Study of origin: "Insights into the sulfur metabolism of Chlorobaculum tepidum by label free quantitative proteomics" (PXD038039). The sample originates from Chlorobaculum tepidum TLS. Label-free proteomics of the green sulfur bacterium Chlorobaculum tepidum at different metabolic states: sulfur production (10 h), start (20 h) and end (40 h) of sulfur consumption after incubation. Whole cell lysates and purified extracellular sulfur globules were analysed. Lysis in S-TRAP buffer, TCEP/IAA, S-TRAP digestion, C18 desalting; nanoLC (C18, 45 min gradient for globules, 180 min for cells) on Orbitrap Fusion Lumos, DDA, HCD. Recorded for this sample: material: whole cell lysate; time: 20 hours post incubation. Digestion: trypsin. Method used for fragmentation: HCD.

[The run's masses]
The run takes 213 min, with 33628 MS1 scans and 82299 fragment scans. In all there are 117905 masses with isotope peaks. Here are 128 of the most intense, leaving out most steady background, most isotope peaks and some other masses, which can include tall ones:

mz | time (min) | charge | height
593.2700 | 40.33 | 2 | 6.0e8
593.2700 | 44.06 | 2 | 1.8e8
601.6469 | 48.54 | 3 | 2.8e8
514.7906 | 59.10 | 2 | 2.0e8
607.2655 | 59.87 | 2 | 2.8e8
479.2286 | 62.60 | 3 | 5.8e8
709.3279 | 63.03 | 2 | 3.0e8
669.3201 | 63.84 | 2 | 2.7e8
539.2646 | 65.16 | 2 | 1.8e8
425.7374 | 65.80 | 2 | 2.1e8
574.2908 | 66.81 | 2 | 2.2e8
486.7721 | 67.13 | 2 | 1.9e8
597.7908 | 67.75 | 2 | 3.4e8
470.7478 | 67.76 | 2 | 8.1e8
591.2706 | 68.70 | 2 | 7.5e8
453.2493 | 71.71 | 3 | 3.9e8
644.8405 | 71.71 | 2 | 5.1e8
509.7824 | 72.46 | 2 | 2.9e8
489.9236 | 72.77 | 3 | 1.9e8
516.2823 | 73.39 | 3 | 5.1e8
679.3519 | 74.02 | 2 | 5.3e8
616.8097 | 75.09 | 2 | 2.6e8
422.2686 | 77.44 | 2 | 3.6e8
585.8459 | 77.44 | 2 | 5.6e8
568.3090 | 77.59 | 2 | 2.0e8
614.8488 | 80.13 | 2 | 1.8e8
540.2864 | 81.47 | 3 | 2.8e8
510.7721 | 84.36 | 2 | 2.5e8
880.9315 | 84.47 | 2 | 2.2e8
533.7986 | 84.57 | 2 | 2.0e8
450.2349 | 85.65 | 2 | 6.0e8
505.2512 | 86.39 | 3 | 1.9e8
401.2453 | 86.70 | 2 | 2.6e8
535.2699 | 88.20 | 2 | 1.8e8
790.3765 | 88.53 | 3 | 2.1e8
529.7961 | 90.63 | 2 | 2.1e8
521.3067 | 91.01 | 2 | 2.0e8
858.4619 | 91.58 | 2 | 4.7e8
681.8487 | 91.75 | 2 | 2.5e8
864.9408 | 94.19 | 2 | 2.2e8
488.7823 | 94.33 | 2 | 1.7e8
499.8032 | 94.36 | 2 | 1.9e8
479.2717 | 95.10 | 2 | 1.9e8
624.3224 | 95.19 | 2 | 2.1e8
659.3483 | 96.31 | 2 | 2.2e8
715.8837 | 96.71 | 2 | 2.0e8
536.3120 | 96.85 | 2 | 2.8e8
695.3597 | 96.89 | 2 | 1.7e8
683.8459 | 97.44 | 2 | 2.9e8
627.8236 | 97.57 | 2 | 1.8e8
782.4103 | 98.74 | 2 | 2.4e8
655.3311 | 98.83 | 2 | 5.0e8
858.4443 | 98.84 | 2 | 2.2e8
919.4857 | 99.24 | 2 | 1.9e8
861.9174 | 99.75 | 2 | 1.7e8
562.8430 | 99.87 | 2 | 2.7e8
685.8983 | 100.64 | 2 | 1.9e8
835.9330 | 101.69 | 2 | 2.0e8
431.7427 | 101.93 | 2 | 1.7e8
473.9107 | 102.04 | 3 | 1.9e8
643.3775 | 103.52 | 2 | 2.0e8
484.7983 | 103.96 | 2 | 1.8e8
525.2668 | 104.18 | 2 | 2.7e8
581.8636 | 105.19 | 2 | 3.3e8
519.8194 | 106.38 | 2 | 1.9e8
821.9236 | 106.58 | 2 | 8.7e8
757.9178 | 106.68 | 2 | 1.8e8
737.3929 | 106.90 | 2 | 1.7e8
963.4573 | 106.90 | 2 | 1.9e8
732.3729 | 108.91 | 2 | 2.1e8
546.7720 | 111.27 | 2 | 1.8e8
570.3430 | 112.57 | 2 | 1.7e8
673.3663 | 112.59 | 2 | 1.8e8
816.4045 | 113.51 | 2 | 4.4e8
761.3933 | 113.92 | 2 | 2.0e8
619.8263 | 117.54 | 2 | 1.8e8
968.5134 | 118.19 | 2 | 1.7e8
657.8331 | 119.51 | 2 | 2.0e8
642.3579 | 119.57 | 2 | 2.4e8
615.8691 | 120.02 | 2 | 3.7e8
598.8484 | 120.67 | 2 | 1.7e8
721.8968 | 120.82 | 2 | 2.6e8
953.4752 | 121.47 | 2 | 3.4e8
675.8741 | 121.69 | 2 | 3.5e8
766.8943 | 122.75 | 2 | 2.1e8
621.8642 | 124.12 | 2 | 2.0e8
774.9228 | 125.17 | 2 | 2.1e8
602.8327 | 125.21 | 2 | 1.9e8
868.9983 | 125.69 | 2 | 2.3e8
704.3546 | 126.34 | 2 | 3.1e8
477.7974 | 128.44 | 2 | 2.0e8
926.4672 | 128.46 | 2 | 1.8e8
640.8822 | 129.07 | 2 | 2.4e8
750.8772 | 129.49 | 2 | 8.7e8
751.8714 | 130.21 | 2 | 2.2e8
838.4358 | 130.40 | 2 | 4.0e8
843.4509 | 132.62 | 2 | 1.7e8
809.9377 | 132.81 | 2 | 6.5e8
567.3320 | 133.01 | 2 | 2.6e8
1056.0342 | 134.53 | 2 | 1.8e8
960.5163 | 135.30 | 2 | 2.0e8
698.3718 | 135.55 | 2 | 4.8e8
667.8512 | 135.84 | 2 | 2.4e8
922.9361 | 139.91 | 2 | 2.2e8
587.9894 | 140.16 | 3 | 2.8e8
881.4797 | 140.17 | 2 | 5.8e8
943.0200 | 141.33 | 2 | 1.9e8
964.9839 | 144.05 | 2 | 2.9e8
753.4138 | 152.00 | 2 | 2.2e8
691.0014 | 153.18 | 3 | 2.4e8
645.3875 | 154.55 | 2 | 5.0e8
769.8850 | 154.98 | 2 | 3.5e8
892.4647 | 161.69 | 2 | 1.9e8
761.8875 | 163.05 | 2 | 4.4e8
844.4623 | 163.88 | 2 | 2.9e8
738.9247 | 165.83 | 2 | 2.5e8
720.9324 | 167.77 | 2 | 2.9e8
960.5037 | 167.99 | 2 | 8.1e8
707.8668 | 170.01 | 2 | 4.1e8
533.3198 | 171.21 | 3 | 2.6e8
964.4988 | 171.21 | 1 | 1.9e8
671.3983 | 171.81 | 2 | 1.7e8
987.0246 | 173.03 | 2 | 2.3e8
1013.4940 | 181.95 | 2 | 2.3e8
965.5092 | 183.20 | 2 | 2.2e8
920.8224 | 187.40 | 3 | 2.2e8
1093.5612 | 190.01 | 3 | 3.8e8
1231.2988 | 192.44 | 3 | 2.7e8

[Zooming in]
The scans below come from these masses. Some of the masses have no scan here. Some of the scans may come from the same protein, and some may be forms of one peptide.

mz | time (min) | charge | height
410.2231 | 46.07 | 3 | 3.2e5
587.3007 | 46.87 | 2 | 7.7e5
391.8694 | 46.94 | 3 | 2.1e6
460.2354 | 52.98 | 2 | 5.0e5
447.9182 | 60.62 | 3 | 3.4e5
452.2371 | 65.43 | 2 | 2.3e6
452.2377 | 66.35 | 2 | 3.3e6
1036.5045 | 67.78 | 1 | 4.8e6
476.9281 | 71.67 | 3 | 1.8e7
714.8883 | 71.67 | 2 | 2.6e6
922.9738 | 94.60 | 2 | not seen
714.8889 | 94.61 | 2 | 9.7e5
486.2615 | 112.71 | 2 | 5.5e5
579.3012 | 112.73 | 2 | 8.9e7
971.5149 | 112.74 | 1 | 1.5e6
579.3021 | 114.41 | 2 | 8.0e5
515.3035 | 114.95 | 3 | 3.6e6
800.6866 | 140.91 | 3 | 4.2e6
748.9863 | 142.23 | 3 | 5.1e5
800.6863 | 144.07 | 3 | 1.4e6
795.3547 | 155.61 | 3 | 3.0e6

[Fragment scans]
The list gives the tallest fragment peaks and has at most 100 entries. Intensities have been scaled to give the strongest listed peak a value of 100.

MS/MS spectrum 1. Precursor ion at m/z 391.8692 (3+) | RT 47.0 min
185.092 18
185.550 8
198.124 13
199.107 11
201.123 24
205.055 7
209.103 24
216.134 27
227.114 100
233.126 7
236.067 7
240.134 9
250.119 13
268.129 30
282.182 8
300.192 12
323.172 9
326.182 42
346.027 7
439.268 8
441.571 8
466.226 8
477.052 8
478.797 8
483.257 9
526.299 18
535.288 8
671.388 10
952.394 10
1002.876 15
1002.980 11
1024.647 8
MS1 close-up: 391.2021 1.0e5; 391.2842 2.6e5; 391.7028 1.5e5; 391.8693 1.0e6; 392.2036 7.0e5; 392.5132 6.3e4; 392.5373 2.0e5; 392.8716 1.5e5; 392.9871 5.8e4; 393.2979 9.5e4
Rank 1: SKPSTM[+15.9949]SLVAH
Confidence in the match: 99%
Other contenders: n/a
Protein: Sulfite reductase, dissimilatory-type, beta subunit (dsrB-1, Q8KE39)
Assigned peaks: 227.114 y2 | 326.182 y3 | 439.268 y4 | 526.299 y5 | 216.134 b2 | 209.103 y2-H2O | 198.124 b2-H2O | 199.107 b2-NH3 | 483.257 b5-H2O | 185.092 int PS | 201.123 int SL | 282.182 int SLV-H2O | 300.192 int SLV

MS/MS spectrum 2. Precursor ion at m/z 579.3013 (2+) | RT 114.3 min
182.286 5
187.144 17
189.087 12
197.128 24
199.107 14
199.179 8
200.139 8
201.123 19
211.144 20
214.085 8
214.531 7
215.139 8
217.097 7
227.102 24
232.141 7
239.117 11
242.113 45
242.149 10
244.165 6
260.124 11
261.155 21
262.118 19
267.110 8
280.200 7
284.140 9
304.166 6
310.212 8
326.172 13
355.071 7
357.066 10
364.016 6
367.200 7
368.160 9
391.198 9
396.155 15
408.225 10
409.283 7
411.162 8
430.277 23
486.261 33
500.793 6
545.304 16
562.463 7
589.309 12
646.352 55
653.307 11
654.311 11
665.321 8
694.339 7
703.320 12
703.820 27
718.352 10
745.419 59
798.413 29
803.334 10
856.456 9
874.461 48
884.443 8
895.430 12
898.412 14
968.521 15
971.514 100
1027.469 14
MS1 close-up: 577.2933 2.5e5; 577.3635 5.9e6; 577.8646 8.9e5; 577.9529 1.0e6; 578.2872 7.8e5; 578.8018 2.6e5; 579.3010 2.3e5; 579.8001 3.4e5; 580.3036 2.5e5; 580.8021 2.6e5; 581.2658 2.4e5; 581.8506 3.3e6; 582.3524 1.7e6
Rank 1: WPEVTDVVGR
Confidence in the match: 99%
Other contenders: n/a
Protein: Sulfite reductase, dissimilatory-type, beta subunit (dsrB-1, Q8KE39)
Assigned peaks: 232.141 y2 | 430.277 y4 | 545.304 y5 | 646.352 y6 | 745.419 y7 | 874.461 y8 | 971.514 y9 | 486.261 y9^2 | 284.140 b2 | 856.456 y8-H2O | 326.172 int PEV

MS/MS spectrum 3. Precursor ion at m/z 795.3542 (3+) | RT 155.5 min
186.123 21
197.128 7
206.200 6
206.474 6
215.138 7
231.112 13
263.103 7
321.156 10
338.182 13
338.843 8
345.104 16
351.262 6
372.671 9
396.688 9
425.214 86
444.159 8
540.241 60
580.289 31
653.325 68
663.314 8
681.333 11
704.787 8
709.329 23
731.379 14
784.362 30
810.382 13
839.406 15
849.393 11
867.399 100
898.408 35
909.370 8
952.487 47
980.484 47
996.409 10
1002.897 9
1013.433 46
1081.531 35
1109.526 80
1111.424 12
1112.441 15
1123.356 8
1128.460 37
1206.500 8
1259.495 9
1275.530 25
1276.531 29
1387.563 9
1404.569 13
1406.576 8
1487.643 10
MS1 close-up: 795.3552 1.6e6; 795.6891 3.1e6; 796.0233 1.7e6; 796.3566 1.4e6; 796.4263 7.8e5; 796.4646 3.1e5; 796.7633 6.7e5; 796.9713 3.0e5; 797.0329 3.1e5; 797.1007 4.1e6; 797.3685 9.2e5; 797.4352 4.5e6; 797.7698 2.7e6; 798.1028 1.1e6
Rank 1: RFFEETGLEFDDNMIDSYR
Confidence in the match: 99%
Other contenders: n/a
Protein: Sulfite reductase, dissimilatory-type, beta subunit (dsrB-1, Q8KE39)
Assigned peaks: 338.182 y2 | 425.214 y3 | 540.241 y4 | 653.325 y5 | 784.362 y6 | 898.408 y7 | 1013.433 y8 | 1128.460 y9 | 1275.530 y10 | 1404.569 y11 | 580.289 b4 | 709.329 b5 | 810.382 b6 | 867.399 b7 | 980.484 b8 | 1109.526 b9 | 321.156 y2-NH3 | 996.409 y8-NH3 | 396.688 b6-H2O^2 | 849.393 b7-H2O | 681.333 a5 | 839.406 a7 | 952.487 a8 | 1081.531 a9 | 263.103 int FD | 345.104 int DDN | 1276.531 y10 13C

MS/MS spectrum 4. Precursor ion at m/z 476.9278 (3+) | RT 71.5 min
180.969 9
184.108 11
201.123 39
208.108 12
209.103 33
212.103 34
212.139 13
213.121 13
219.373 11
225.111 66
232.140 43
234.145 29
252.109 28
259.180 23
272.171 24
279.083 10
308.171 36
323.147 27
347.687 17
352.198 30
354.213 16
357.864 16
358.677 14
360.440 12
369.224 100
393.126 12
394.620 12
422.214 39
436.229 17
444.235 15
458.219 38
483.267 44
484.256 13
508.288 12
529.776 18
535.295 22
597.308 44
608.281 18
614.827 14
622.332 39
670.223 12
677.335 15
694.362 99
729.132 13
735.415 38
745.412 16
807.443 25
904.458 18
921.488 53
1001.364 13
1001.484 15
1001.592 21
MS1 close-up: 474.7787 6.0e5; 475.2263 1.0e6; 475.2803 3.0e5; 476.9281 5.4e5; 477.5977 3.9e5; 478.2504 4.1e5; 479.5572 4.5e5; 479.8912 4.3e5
Rank 1: SLVAHNLPNNPPR
Confidence in the match: 99%
Other contenders: n/a
Protein: Sulfite reductase, dissimilatory-type, beta subunit (dsrB-1, Q8KE39)
Assigned peaks: 272.171 y2 | 369.224 y3 | 483.267 y4 | 597.308 y5 | 694.362 y6 | 347.687 y6^2 | 807.443 y7 | 921.488 y8 | 529.776 y9^2 | 614.827 y11^2 | 201.123 b2 | 508.288 b5 | 622.332 b6 | 735.415 b7 | 352.198 y3-NH3 | 677.335 y6-NH3 | 904.458 y8-NH3 | 184.108 int PN-CO | 209.103 int AH | 212.103 int PN | 252.109 int HN | 308.171 int VAH | 323.147 int AHN | 422.214 int VAHN | 436.229 int AHNL

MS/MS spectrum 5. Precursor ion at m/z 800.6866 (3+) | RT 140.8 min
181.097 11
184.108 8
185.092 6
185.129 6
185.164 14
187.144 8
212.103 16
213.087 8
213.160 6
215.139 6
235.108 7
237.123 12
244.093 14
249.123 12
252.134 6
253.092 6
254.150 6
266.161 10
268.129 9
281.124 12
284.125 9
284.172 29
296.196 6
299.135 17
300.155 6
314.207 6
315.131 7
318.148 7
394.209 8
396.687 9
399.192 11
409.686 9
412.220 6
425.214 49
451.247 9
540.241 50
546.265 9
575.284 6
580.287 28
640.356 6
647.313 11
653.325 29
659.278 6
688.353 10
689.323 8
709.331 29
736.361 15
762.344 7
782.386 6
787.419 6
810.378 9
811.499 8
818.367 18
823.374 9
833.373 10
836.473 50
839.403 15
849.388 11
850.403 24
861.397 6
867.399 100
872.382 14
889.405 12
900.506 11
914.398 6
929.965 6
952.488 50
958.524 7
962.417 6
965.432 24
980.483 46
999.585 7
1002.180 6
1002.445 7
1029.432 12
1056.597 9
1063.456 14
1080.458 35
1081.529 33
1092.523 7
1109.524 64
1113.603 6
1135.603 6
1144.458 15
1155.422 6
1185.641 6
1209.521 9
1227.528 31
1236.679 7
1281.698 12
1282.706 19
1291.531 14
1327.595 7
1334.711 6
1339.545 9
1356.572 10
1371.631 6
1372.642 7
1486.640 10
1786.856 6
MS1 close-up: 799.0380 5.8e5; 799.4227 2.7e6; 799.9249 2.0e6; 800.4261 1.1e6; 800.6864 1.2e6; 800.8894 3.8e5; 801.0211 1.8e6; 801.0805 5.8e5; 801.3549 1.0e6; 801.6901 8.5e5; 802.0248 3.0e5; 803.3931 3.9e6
Compared with scan 3, this peptide measures about 16.00 Da heavier. The peaks in common include that scan's b5, b6, b7, b8, b9, y3, y4 and y5. Moved by the same mass: scan 3's y7 to 914.398, y8 to 1029.432, y9 to 1144.458, y10 to 1291.531.
Rank 1: RFFEETGLEFDDNM[+15.9949]IDSYR
Confidence in the match: 99%
Other contenders: n/a
Protein: Sulfite reductase, dissimilatory-type, beta subunit (dsrB-1, Q8KE39)
Assigned peaks: 425.214 y3 | 540.241 y4 | 653.325 y5 | 914.398 y7 | 1029.432 y8 | 1144.458 y9 | 1291.531 y10 | 451.247 b3 | 580.287 b4 | 709.331 b5 | 810.378 b6 | 867.399 b7 | 980.483 b8 | 1109.524 b9 | 1371.631 b11 | 1486.640 b12 | 736.361 y6-CH4SO | 850.403 y7-CH4SO | 965.432 y8-CH4SO | 1080.458 y9-CH4SO | 1227.528 y10-CH4SO | 1356.572 y11-CH4SO | 396.687 b6-H2O^2 | 849.388 b7-H2O | 546.265 b9-H2O^2 | 782.386 a6 | 839.403 a7 | 952.488 a8 | 1081.529 a9 | 300.155 int GLE | 1372.642 b11 13C
Probably mixed in: VITIDPTVNDM[+15.9949]EGVLVFHAGTR (3+, m/z 800.75): 213.160 b2 | 314.207 b3 | 688.353 y6 | 787.419 y7 | 900.506 y8 | 1056.597 y10 | 1185.641 y11

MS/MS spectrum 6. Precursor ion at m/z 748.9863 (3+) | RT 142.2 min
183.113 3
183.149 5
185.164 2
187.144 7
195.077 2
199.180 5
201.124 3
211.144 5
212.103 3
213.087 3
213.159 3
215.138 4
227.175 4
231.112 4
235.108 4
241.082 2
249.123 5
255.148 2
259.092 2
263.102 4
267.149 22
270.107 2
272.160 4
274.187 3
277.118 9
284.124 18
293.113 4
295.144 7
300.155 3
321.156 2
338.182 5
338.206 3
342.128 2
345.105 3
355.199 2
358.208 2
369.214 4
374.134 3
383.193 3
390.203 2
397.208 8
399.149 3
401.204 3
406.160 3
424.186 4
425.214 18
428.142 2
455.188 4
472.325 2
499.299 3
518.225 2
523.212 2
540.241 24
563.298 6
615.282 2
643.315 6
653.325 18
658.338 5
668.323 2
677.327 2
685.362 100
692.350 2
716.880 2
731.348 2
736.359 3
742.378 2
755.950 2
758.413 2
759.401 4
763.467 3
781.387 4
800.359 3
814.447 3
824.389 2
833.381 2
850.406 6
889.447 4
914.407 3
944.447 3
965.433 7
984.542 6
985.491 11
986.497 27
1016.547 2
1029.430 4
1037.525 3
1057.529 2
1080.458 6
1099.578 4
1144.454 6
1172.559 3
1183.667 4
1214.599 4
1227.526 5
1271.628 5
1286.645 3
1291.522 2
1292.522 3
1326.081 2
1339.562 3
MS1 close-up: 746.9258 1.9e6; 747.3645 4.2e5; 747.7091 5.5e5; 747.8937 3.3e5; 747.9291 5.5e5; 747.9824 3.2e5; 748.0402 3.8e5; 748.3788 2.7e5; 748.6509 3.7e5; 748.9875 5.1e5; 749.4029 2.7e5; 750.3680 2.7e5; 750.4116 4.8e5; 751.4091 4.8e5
Rank 1: FFEETGLEFDDNM[+15.9949]IDSYR via the M+1 peak
Confidence in the match: 99%
Other contenders: n/a
Protein: Sulfite reductase, dissimilatory-type, beta subunit (dsrB-1, Q8KE39)
Assigned peaks: 338.182 y2 | 425.214 y3 | 540.241 y4 | 653.325 y5 | 800.359 y6 | 914.407 y7 | 1029.430 y8 | 1144.454 y9 | 1291.522 y10 | 295.144 b2 | 424.186 b3 | 824.389 b7 | 321.156 y2-NH3 | 523.212 y4-NH3 | 736.359 y6-CH4SO | 850.406 y7-CH4SO | 965.433 y8-CH4SO | 1080.458 y9-CH4SO | 1227.526 y10-CH4SO | 267.149 a2 | 272.160 int TGL | 300.155 int GLE | 345.105 int DDN | 390.203 int LEF | 401.204 int ETGL | 406.160 int FEE | 1292.522 y10 13C

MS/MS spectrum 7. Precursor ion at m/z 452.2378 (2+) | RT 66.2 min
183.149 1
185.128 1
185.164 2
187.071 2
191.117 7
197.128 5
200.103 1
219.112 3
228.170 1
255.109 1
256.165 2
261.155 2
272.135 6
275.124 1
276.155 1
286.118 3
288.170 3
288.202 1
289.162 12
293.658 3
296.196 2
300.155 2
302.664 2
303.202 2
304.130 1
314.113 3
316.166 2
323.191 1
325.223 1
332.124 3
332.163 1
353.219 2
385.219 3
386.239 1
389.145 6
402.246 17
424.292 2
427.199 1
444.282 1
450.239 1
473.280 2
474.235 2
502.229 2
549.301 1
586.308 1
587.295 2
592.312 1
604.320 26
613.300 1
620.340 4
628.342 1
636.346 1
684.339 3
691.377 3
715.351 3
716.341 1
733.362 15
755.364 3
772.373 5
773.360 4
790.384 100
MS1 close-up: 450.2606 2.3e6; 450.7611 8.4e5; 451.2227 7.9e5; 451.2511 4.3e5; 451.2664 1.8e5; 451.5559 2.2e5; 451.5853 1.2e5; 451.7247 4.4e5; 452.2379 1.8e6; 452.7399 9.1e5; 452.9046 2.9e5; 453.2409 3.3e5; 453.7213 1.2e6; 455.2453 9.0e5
Rank 1: IGEW[+15.9949]INR
Confidence in the match: 90%
Other contenders: n/a
Protein: Sulfite reductase, dissimilatory-type, beta subunit (dsrB-1, Q8KE39)
Assigned peaks: 289.162 y2 | 402.246 y3 | 604.320 y4 | 302.664 y4^2 | 733.362 y5 | 790.384 y6 | 300.155 b3 | 502.229 b4 | 272.135 y2-NH3 | 385.219 y3-NH3 | 586.308 y4-H2O | 587.295 y4-NH3 | 715.351 y5-H2O | 716.341 y5-NH3 | 772.373 y6-H2O | 773.360 y6-NH3 | 474.235 a4 | 187.071 int GE | 288.170 int W[+15.9949]I-CO | 304.130 int EW[+15.9949]-CO | 314.113 int EW[+15.9949]-H2O | 316.166 int W[+15.9949]I | 332.124 int EW[+15.9949] | 389.145 int GEW[+15.9949]

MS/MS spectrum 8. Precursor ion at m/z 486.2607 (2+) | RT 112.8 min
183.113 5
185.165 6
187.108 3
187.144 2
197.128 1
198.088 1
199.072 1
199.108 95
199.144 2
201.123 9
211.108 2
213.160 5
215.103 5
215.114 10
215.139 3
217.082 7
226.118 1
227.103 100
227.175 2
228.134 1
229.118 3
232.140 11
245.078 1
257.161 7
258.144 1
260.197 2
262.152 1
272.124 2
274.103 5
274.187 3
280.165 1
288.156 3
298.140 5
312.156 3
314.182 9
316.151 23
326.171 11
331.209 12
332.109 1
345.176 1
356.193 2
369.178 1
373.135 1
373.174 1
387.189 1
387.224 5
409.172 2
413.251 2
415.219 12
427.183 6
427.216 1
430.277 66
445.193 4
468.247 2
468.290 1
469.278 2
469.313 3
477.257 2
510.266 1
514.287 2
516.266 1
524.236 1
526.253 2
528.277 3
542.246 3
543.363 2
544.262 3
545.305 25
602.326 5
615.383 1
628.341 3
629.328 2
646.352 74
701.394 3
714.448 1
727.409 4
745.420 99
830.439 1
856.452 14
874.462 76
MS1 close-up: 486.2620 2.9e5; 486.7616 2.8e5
Compared with scan 2, the neutral mass is about 186.08 Da lighter. Recurring here: that scan's y2, y4, y5, y6, y7 and y8.
Rank 1: PEVTDVVGR
Confidence in the match: 99%
Other contenders: n/a
Protein: Sulfite reductase, dissimilatory-type, beta subunit (dsrB-1, Q8KE39)
Assigned peaks: 232.140 y2 | 331.209 y3 | 430.277 y4 | 545.305 y5 | 646.352 y6 | 745.420 y7 | 874.462 y8 | 227.103 b2 | 326.171 b3 | 427.216 b4 | 542.246 b5 | 215.114 y2-NH3 | 314.182 y3-NH3 | 413.251 y4-NH3 | 528.277 y5-NH3 | 628.341 y6-H2O | 629.328 y6-NH3 | 727.409 y7-H2O | 856.452 y8-H2O | 524.236 b5-H2O | 199.108 a2 | 477.257 precursor-H2O^2 | 183.113 int VT-H2O | 187.108 int DV-CO | 199.072 int TD-H2O | 199.144 int VV | 201.123 int VT | 211.108 int EV-H2O | 215.103 int DV | 217.082 int TD | 229.118 int EV | 298.140 int VTD-H2O | 316.151 int VTD | 415.219 int VTDV | 445.193 int EVTD

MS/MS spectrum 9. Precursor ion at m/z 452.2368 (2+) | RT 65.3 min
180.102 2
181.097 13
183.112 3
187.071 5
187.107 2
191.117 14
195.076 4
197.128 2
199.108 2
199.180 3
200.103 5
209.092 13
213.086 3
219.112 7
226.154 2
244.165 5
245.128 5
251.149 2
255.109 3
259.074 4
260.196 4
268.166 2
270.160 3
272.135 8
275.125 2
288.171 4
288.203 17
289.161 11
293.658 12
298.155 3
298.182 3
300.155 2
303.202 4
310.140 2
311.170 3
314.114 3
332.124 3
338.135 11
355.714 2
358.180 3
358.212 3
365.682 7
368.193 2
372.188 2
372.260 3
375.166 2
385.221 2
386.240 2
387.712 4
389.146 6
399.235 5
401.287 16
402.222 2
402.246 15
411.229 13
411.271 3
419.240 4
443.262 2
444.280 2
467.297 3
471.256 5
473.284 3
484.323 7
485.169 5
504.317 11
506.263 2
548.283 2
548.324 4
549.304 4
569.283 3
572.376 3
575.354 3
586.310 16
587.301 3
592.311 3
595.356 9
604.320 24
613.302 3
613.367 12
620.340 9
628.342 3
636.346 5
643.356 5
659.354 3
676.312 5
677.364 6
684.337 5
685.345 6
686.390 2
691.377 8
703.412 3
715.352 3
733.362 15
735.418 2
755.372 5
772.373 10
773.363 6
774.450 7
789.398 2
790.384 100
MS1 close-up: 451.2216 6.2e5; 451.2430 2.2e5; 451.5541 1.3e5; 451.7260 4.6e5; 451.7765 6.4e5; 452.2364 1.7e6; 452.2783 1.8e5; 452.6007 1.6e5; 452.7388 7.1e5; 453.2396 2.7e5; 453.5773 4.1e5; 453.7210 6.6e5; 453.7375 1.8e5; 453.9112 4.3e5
Same precursor as scan 7. Recurring here: scan 7's b3, y2, y3, y4, y5 and y6.
Rank 1: IGEW[+15.9949]INR
Confidence in the match: 90%
Other contenders: n/a
Protein: Sulfite reductase, dissimilatory-type, beta subunit (dsrB-1, Q8KE39)
Assigned peaks: 289.161 y2 | 402.246 y3 | 604.320 y4 | 733.362 y5 | 790.384 y6 | 300.155 b3 | 272.135 y2-NH3 | 385.221 y3-NH3 | 586.310 y4-H2O | 715.352 y5-H2O | 358.180 y5-H2O^2 | 772.373 y6-H2O | 773.363 y6-NH3 | 389.146 int GEW[+15.9949]

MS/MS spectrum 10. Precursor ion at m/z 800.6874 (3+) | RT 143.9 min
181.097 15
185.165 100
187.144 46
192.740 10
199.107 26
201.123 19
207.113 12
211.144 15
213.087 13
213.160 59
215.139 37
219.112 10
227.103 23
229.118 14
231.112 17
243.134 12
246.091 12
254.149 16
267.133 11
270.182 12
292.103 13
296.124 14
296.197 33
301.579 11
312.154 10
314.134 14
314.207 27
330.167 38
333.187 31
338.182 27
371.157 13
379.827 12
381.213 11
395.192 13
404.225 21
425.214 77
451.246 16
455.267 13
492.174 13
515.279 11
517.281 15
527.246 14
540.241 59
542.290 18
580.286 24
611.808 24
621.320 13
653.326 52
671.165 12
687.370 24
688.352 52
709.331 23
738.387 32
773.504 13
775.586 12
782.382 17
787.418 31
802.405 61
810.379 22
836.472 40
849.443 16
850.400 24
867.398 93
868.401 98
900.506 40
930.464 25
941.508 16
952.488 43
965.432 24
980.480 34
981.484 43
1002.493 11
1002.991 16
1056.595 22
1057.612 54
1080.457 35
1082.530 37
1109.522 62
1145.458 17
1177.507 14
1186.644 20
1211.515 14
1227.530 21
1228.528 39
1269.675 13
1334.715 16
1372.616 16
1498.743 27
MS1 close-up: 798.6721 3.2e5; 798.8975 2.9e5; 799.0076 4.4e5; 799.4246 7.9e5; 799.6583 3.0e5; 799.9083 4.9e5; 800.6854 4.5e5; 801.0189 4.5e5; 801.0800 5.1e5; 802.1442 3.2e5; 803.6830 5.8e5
Same precursor as scan 5, but 3 min later. The peaks in common include scan 5's b5, b6, b7, b8, b9, y3, y4 and y5.
Rank 1: RFFEETGLEFDDNM[+15.9949]IDSYR
Confidence in the match: 99%
Other contenders: n/a
Protein: Sulfite reductase, dissimilatory-type, beta subunit (dsrB-1, Q8KE39)
Assigned peaks: 338.182 y2 | 425.214 y3 | 540.241 y4 | 653.326 y5 | 451.246 b3 | 580.286 b4 | 709.331 b5 | 810.379 b6 | 867.398 b7 | 980.480 b8 | 1109.522 b9 | 850.400 y7-CH4SO | 965.432 y8-CH4SO | 1080.457 y9-CH4SO | 1227.530 y10-CH4SO | 782.382 a6 | 952.488 a8 | 492.174 int FDDN | 868.401 b7 13C
Probably mixed in: VITIDPTVNDM[+15.9949]EGVLVFHAGTR (3+, m/z 800.74): 213.160 b2 | 314.207 b3 | 333.187 y3 | 404.225 y4 | 688.352 y6 | 787.418 y7 | 900.506 y8 | 1056.595 y10

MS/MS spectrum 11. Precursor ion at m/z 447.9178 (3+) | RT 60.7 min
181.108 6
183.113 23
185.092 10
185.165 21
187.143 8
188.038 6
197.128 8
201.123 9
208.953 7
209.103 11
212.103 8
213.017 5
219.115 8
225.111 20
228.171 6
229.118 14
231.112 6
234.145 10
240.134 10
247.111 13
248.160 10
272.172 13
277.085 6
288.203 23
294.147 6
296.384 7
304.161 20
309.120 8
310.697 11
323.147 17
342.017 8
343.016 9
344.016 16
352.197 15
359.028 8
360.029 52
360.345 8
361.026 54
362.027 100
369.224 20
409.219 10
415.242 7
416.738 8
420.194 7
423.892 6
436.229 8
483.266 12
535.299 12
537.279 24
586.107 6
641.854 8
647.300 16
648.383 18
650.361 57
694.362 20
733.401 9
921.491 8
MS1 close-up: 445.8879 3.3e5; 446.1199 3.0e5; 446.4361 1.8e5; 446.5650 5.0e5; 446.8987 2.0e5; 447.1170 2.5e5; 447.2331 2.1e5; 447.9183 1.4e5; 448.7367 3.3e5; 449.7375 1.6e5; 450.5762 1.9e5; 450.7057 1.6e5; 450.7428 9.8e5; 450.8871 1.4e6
Relative to scan 4, this peptide measures about 87.03 Da lighter. Shared peaks include that scan's y2, y3, y4, y6 and y8. Moved by the same mass: that scan's b6 to 535.299 (b5 here), b7 to 648.383 (b6 here).
Rank 1: LVAHNLPNNPPR
Confidence in the match: 99%
Other contenders: n/a
Protein: Sulfite reductase, dissimilatory-type, beta subunit (dsrB-1, Q8KE39)
Assigned peaks: 272.172 y2 | 369.224 y3 | 483.266 y4 | 694.362 y6 | 921.491 y8 | 535.299 b5 | 648.383 b6 | 352.197 y3-NH3 | 185.165 a2

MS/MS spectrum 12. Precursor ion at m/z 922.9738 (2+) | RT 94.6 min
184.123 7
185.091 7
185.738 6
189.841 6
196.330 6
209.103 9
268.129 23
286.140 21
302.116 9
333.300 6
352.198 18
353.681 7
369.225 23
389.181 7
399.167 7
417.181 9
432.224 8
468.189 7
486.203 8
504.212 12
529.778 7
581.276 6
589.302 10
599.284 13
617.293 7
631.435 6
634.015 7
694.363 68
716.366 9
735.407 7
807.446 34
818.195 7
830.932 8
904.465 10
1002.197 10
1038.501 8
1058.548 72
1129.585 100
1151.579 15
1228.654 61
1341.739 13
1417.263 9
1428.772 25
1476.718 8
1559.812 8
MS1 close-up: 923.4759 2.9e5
Against scan 4, the neutral mass is about 416.17 Da heavier. Recurring here: scan 4's y3, y6, y7 and y9^2. Shifted by that mass: that scan's b2 to 617.293 (b6 here), b6 to 1038.501 (b10 here), b7 to 1151.579 (b11 here).
Rank 1: PSTMSLVAHNLPNNPPR
Confidence in the match: 99%
Other contenders: n/a
Protein: Sulfite reductase, dissimilatory-type, beta subunit (dsrB-1, Q8KE39)
Assigned peaks: 369.225 y3 | 694.363 y6 | 807.446 y7 | 1058.548 y9 | 529.778 y9^2 | 1129.585 y10 | 1228.654 y11 | 1341.739 y12 | 1428.772 y13 | 1559.812 y14 | 830.932 y15^2 | 185.091 b2 | 286.140 b3 | 417.181 b4 | 504.212 b5 | 617.293 b6 | 716.366 b7 | 1038.501 b10 | 1151.579 b11 | 1476.718 b14 | 352.198 y3-NH3 | 904.465 y8-NH3 | 268.129 b3-H2O | 399.167 b4-H2O | 486.203 b5-H2O | 599.284 b6-H2O | 589.302 a6 | 209.103 int AH

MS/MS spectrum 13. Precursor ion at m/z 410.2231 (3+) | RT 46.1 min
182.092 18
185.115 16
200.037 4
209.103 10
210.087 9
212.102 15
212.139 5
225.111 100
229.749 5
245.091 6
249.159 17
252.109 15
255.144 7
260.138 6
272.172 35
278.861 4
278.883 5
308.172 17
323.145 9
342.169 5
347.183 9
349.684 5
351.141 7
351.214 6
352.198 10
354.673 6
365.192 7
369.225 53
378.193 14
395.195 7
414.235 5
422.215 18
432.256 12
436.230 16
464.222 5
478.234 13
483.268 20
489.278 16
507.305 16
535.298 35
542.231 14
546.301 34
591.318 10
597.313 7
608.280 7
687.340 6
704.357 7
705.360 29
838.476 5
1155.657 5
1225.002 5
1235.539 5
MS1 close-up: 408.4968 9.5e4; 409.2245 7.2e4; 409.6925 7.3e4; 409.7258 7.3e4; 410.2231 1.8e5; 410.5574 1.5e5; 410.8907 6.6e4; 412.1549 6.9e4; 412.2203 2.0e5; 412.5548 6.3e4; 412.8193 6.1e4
Relative to scan 11, the neutral mass is about 113.08 Da lighter. Shared peaks include scan 11's y2, y3 and y4. Shifted by that mass: that scan's b5 to 422.215 (b4 here), b6 to 535.298 (b5 here).
Rank 1: VAHNLPNNPPR
Confidence in the match: 99%
Other contenders: n/a
Protein: Sulfite reductase, dissimilatory-type, beta subunit (dsrB-1, Q8KE39)
Assigned peaks: 272.172 y2 | 369.225 y3 | 185.115 y3^2 | 483.268 y4 | 597.313 y5 | 308.172 b3 | 422.215 b4 | 535.298 b5 | 255.144 y2-NH3 | 351.214 y3-H2O | 352.198 y3-NH3 | 365.192 b7-NH3^2 | 507.305 a5 | 323.145 int AHN | 436.230 int AHNL

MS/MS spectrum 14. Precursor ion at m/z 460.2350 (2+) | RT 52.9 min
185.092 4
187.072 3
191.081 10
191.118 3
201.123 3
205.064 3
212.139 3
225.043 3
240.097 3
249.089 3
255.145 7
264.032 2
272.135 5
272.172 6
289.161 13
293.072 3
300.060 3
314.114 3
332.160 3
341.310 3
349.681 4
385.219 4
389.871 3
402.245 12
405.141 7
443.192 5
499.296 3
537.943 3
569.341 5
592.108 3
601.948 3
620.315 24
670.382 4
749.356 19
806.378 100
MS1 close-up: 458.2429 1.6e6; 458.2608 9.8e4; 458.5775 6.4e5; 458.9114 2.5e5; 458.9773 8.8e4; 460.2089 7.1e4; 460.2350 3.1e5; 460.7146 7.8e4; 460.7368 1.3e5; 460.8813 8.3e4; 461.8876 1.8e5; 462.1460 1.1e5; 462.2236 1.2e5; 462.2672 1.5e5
Relative to scan 7, this peptide measures about 15.99 Da heavier. The peaks in common include that scan's y2 and y3. Shifted by that mass: scan 7's y4 to 620.315, y5 to 749.356, y6 to 806.378.
Rank 1: IGEW[+31.9898]INR
Confidence in the match: 90%
Other contenders: n/a
Protein: Sulfite reductase, dissimilatory-type, beta subunit (dsrB-1, Q8KE39)
Assigned peaks: 289.161 y2 | 402.245 y3 | 620.315 y4 | 749.356 y5 | 806.378 y6 | 272.135 y2-NH3 | 385.219 y3-NH3 | 187.072 int GE | 332.160 int W[+31.9898]I | 405.141 int GEW[+31.9898]

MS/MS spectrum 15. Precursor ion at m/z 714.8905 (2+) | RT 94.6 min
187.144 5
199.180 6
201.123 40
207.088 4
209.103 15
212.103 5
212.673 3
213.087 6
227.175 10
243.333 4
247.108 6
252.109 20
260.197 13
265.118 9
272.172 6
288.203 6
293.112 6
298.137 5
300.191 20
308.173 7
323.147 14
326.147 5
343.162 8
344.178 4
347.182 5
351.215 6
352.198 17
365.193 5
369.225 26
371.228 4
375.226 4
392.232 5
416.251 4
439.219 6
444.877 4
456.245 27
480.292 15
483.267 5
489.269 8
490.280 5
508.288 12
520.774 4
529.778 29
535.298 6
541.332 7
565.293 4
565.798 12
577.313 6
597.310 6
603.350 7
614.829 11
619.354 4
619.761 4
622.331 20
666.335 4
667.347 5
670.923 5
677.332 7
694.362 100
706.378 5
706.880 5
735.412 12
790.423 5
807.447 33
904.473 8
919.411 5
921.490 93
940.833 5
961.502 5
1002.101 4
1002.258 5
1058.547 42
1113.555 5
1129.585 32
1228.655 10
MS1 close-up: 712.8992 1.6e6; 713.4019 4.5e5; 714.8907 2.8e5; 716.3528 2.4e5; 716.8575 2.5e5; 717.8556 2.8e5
Same neutral mass as scan 4, in a different charge state, but 23 min later. Recurring here: scan 4's y3, y4, y5, y6, y7, y8, y9^2 and y11^2.
Rank 1: SLVAHNLPNNPPR
Confidence in the match: 99%
Other contenders: n/a
Protein: Sulfite reductase, dissimilatory-type, beta subunit (dsrB-1, Q8KE39)
Assigned peaks: 272.172 y2 | 369.225 y3 | 483.267 y4 | 597.310 y5 | 694.362 y6 | 807.447 y7 | 921.490 y8 | 1058.547 y9 | 529.778 y9^2 | 1129.585 y10 | 565.293 y10^2 | 1228.655 y11 | 614.829 y11^2 | 201.123 b2 | 300.191 b3 | 371.228 b4 | 508.288 b5 | 622.331 b6 | 735.412 b7 | 351.215 y3-H2O | 352.198 y3-NH3 | 677.332 y6-NH3 | 790.423 y7-NH3 | 490.280 b5-H2O | 480.292 a5 | 706.378 precursor-NH3^2 | 209.103 int AH | 212.103 int PN | 252.109 int HN | 308.173 int VAH | 323.147 int AHN | 326.147 int PNN | 365.193 int HNL | 706.880 precursor-NH3^2 13C

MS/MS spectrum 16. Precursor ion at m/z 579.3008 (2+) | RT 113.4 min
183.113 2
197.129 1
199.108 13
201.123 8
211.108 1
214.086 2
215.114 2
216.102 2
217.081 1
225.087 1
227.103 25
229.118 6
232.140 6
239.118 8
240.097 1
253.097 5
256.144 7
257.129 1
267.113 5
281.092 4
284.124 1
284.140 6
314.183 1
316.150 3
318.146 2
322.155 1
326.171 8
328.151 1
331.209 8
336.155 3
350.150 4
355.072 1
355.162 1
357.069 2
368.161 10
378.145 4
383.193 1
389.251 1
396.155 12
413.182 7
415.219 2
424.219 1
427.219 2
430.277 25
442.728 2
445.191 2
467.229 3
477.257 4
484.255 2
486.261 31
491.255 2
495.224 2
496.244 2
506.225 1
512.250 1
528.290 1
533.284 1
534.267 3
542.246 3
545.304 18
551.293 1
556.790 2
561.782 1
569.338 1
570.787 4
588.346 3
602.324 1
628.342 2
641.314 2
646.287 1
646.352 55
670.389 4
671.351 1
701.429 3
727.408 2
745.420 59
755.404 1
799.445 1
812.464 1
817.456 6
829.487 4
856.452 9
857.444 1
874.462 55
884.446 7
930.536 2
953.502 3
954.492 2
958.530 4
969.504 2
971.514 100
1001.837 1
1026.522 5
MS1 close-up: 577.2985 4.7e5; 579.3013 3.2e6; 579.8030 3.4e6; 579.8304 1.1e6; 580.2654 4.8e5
Same precursor as scan 2. Recurring here: scan 2's y2, y4, y5, y6, y7, y8, y9 and y9^2.
Rank 1: WPEVTDVVGR
Confidence in the match: 99%
Other contenders: n/a
Protein: Sulfite reductase, dissimilatory-type, beta subunit (dsrB-1, Q8KE39)
Assigned peaks: 232.140 y2 | 331.209 y3 | 430.277 y4 | 545.304 y5 | 646.352 y6 | 745.420 y7 | 874.462 y8 | 971.514 y9 | 486.261 y9^2 | 284.140 b2 | 413.182 b3 | 512.250 b4 | 215.114 y2-NH3 | 314.183 y3-NH3 | 628.342 y6-H2O | 727.408 y7-H2O | 856.452 y8-H2O | 857.444 y8-NH3 | 953.502 y9-H2O | 954.492 y9-NH3 | 477.257 y9-H2O^2 | 256.144 a2 | 484.255 a4 | 570.787 precursor-NH3^2 | 183.113 int VT-H2O | 199.108 int PE-CO | 201.123 int VT | 211.108 int EV-H2O | 217.081 int TD | 227.103 int PE | 229.118 int EV | 316.150 int VTD | 326.171 int PEV | 415.219 int VTDV | 427.219 int PEVT | 445.191 int EVTD | 542.246 int PEVTD | 641.314 int PEVTDV

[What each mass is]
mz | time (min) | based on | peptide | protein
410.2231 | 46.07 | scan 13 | VAHNLPNNPPR | dsrB-1
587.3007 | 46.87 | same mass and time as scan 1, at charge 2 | SKPSTM[+15.9949]SLVAH | dsrB-1
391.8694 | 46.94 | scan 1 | SKPSTM[+15.9949]SLVAH | dsrB-1
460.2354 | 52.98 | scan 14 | IGEW[+31.9898]INR | dsrB-1
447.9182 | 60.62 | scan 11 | LVAHNLPNNPPR | dsrB-1
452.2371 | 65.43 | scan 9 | IGEW[+15.9949]INR | dsrB-1
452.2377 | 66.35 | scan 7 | IGEW[+15.9949]INR | dsrB-1
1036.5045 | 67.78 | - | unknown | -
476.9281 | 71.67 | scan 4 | SLVAHNLPNNPPR | dsrB-1
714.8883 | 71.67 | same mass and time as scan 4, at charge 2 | SLVAHNLPNNPPR | dsrB-1
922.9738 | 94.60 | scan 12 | PSTMSLVAHNLPNNPPR | dsrB-1
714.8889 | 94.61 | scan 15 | SLVAHNLPNNPPR | dsrB-1
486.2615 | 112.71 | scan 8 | PEVTDVVGR | dsrB-1
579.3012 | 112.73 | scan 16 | WPEVTDVVGR | dsrB-1
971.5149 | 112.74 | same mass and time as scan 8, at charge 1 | PEVTDVVGR | dsrB-1
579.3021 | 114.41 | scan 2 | WPEVTDVVGR | dsrB-1
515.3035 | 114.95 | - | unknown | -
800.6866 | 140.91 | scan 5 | RFFEETGLEFDDNM[+15.9949]IDSYR | dsrB-1
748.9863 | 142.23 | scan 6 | FFEETGLEFDDNM[+15.9949]IDSYR via the M+1 peak | dsrB-1
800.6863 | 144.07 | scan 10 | RFFEETGLEFDDNM[+15.9949]IDSYR | dsrB-1
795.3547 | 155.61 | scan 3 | RFFEETGLEFDDNMIDSYR | dsrB-1

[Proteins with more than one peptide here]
- Scans 1, 2, 3, 4, 5, 6, 7, 8, 9, 10, 11, 12, 13, 14, 15 and 16: 10 peptides of Sulfite reductase, dissimilatory-type, beta subunit (dsrB-1, Q8KE39). These scans cover residues 273-301, 316-322 and 327-345 of its 359 residues.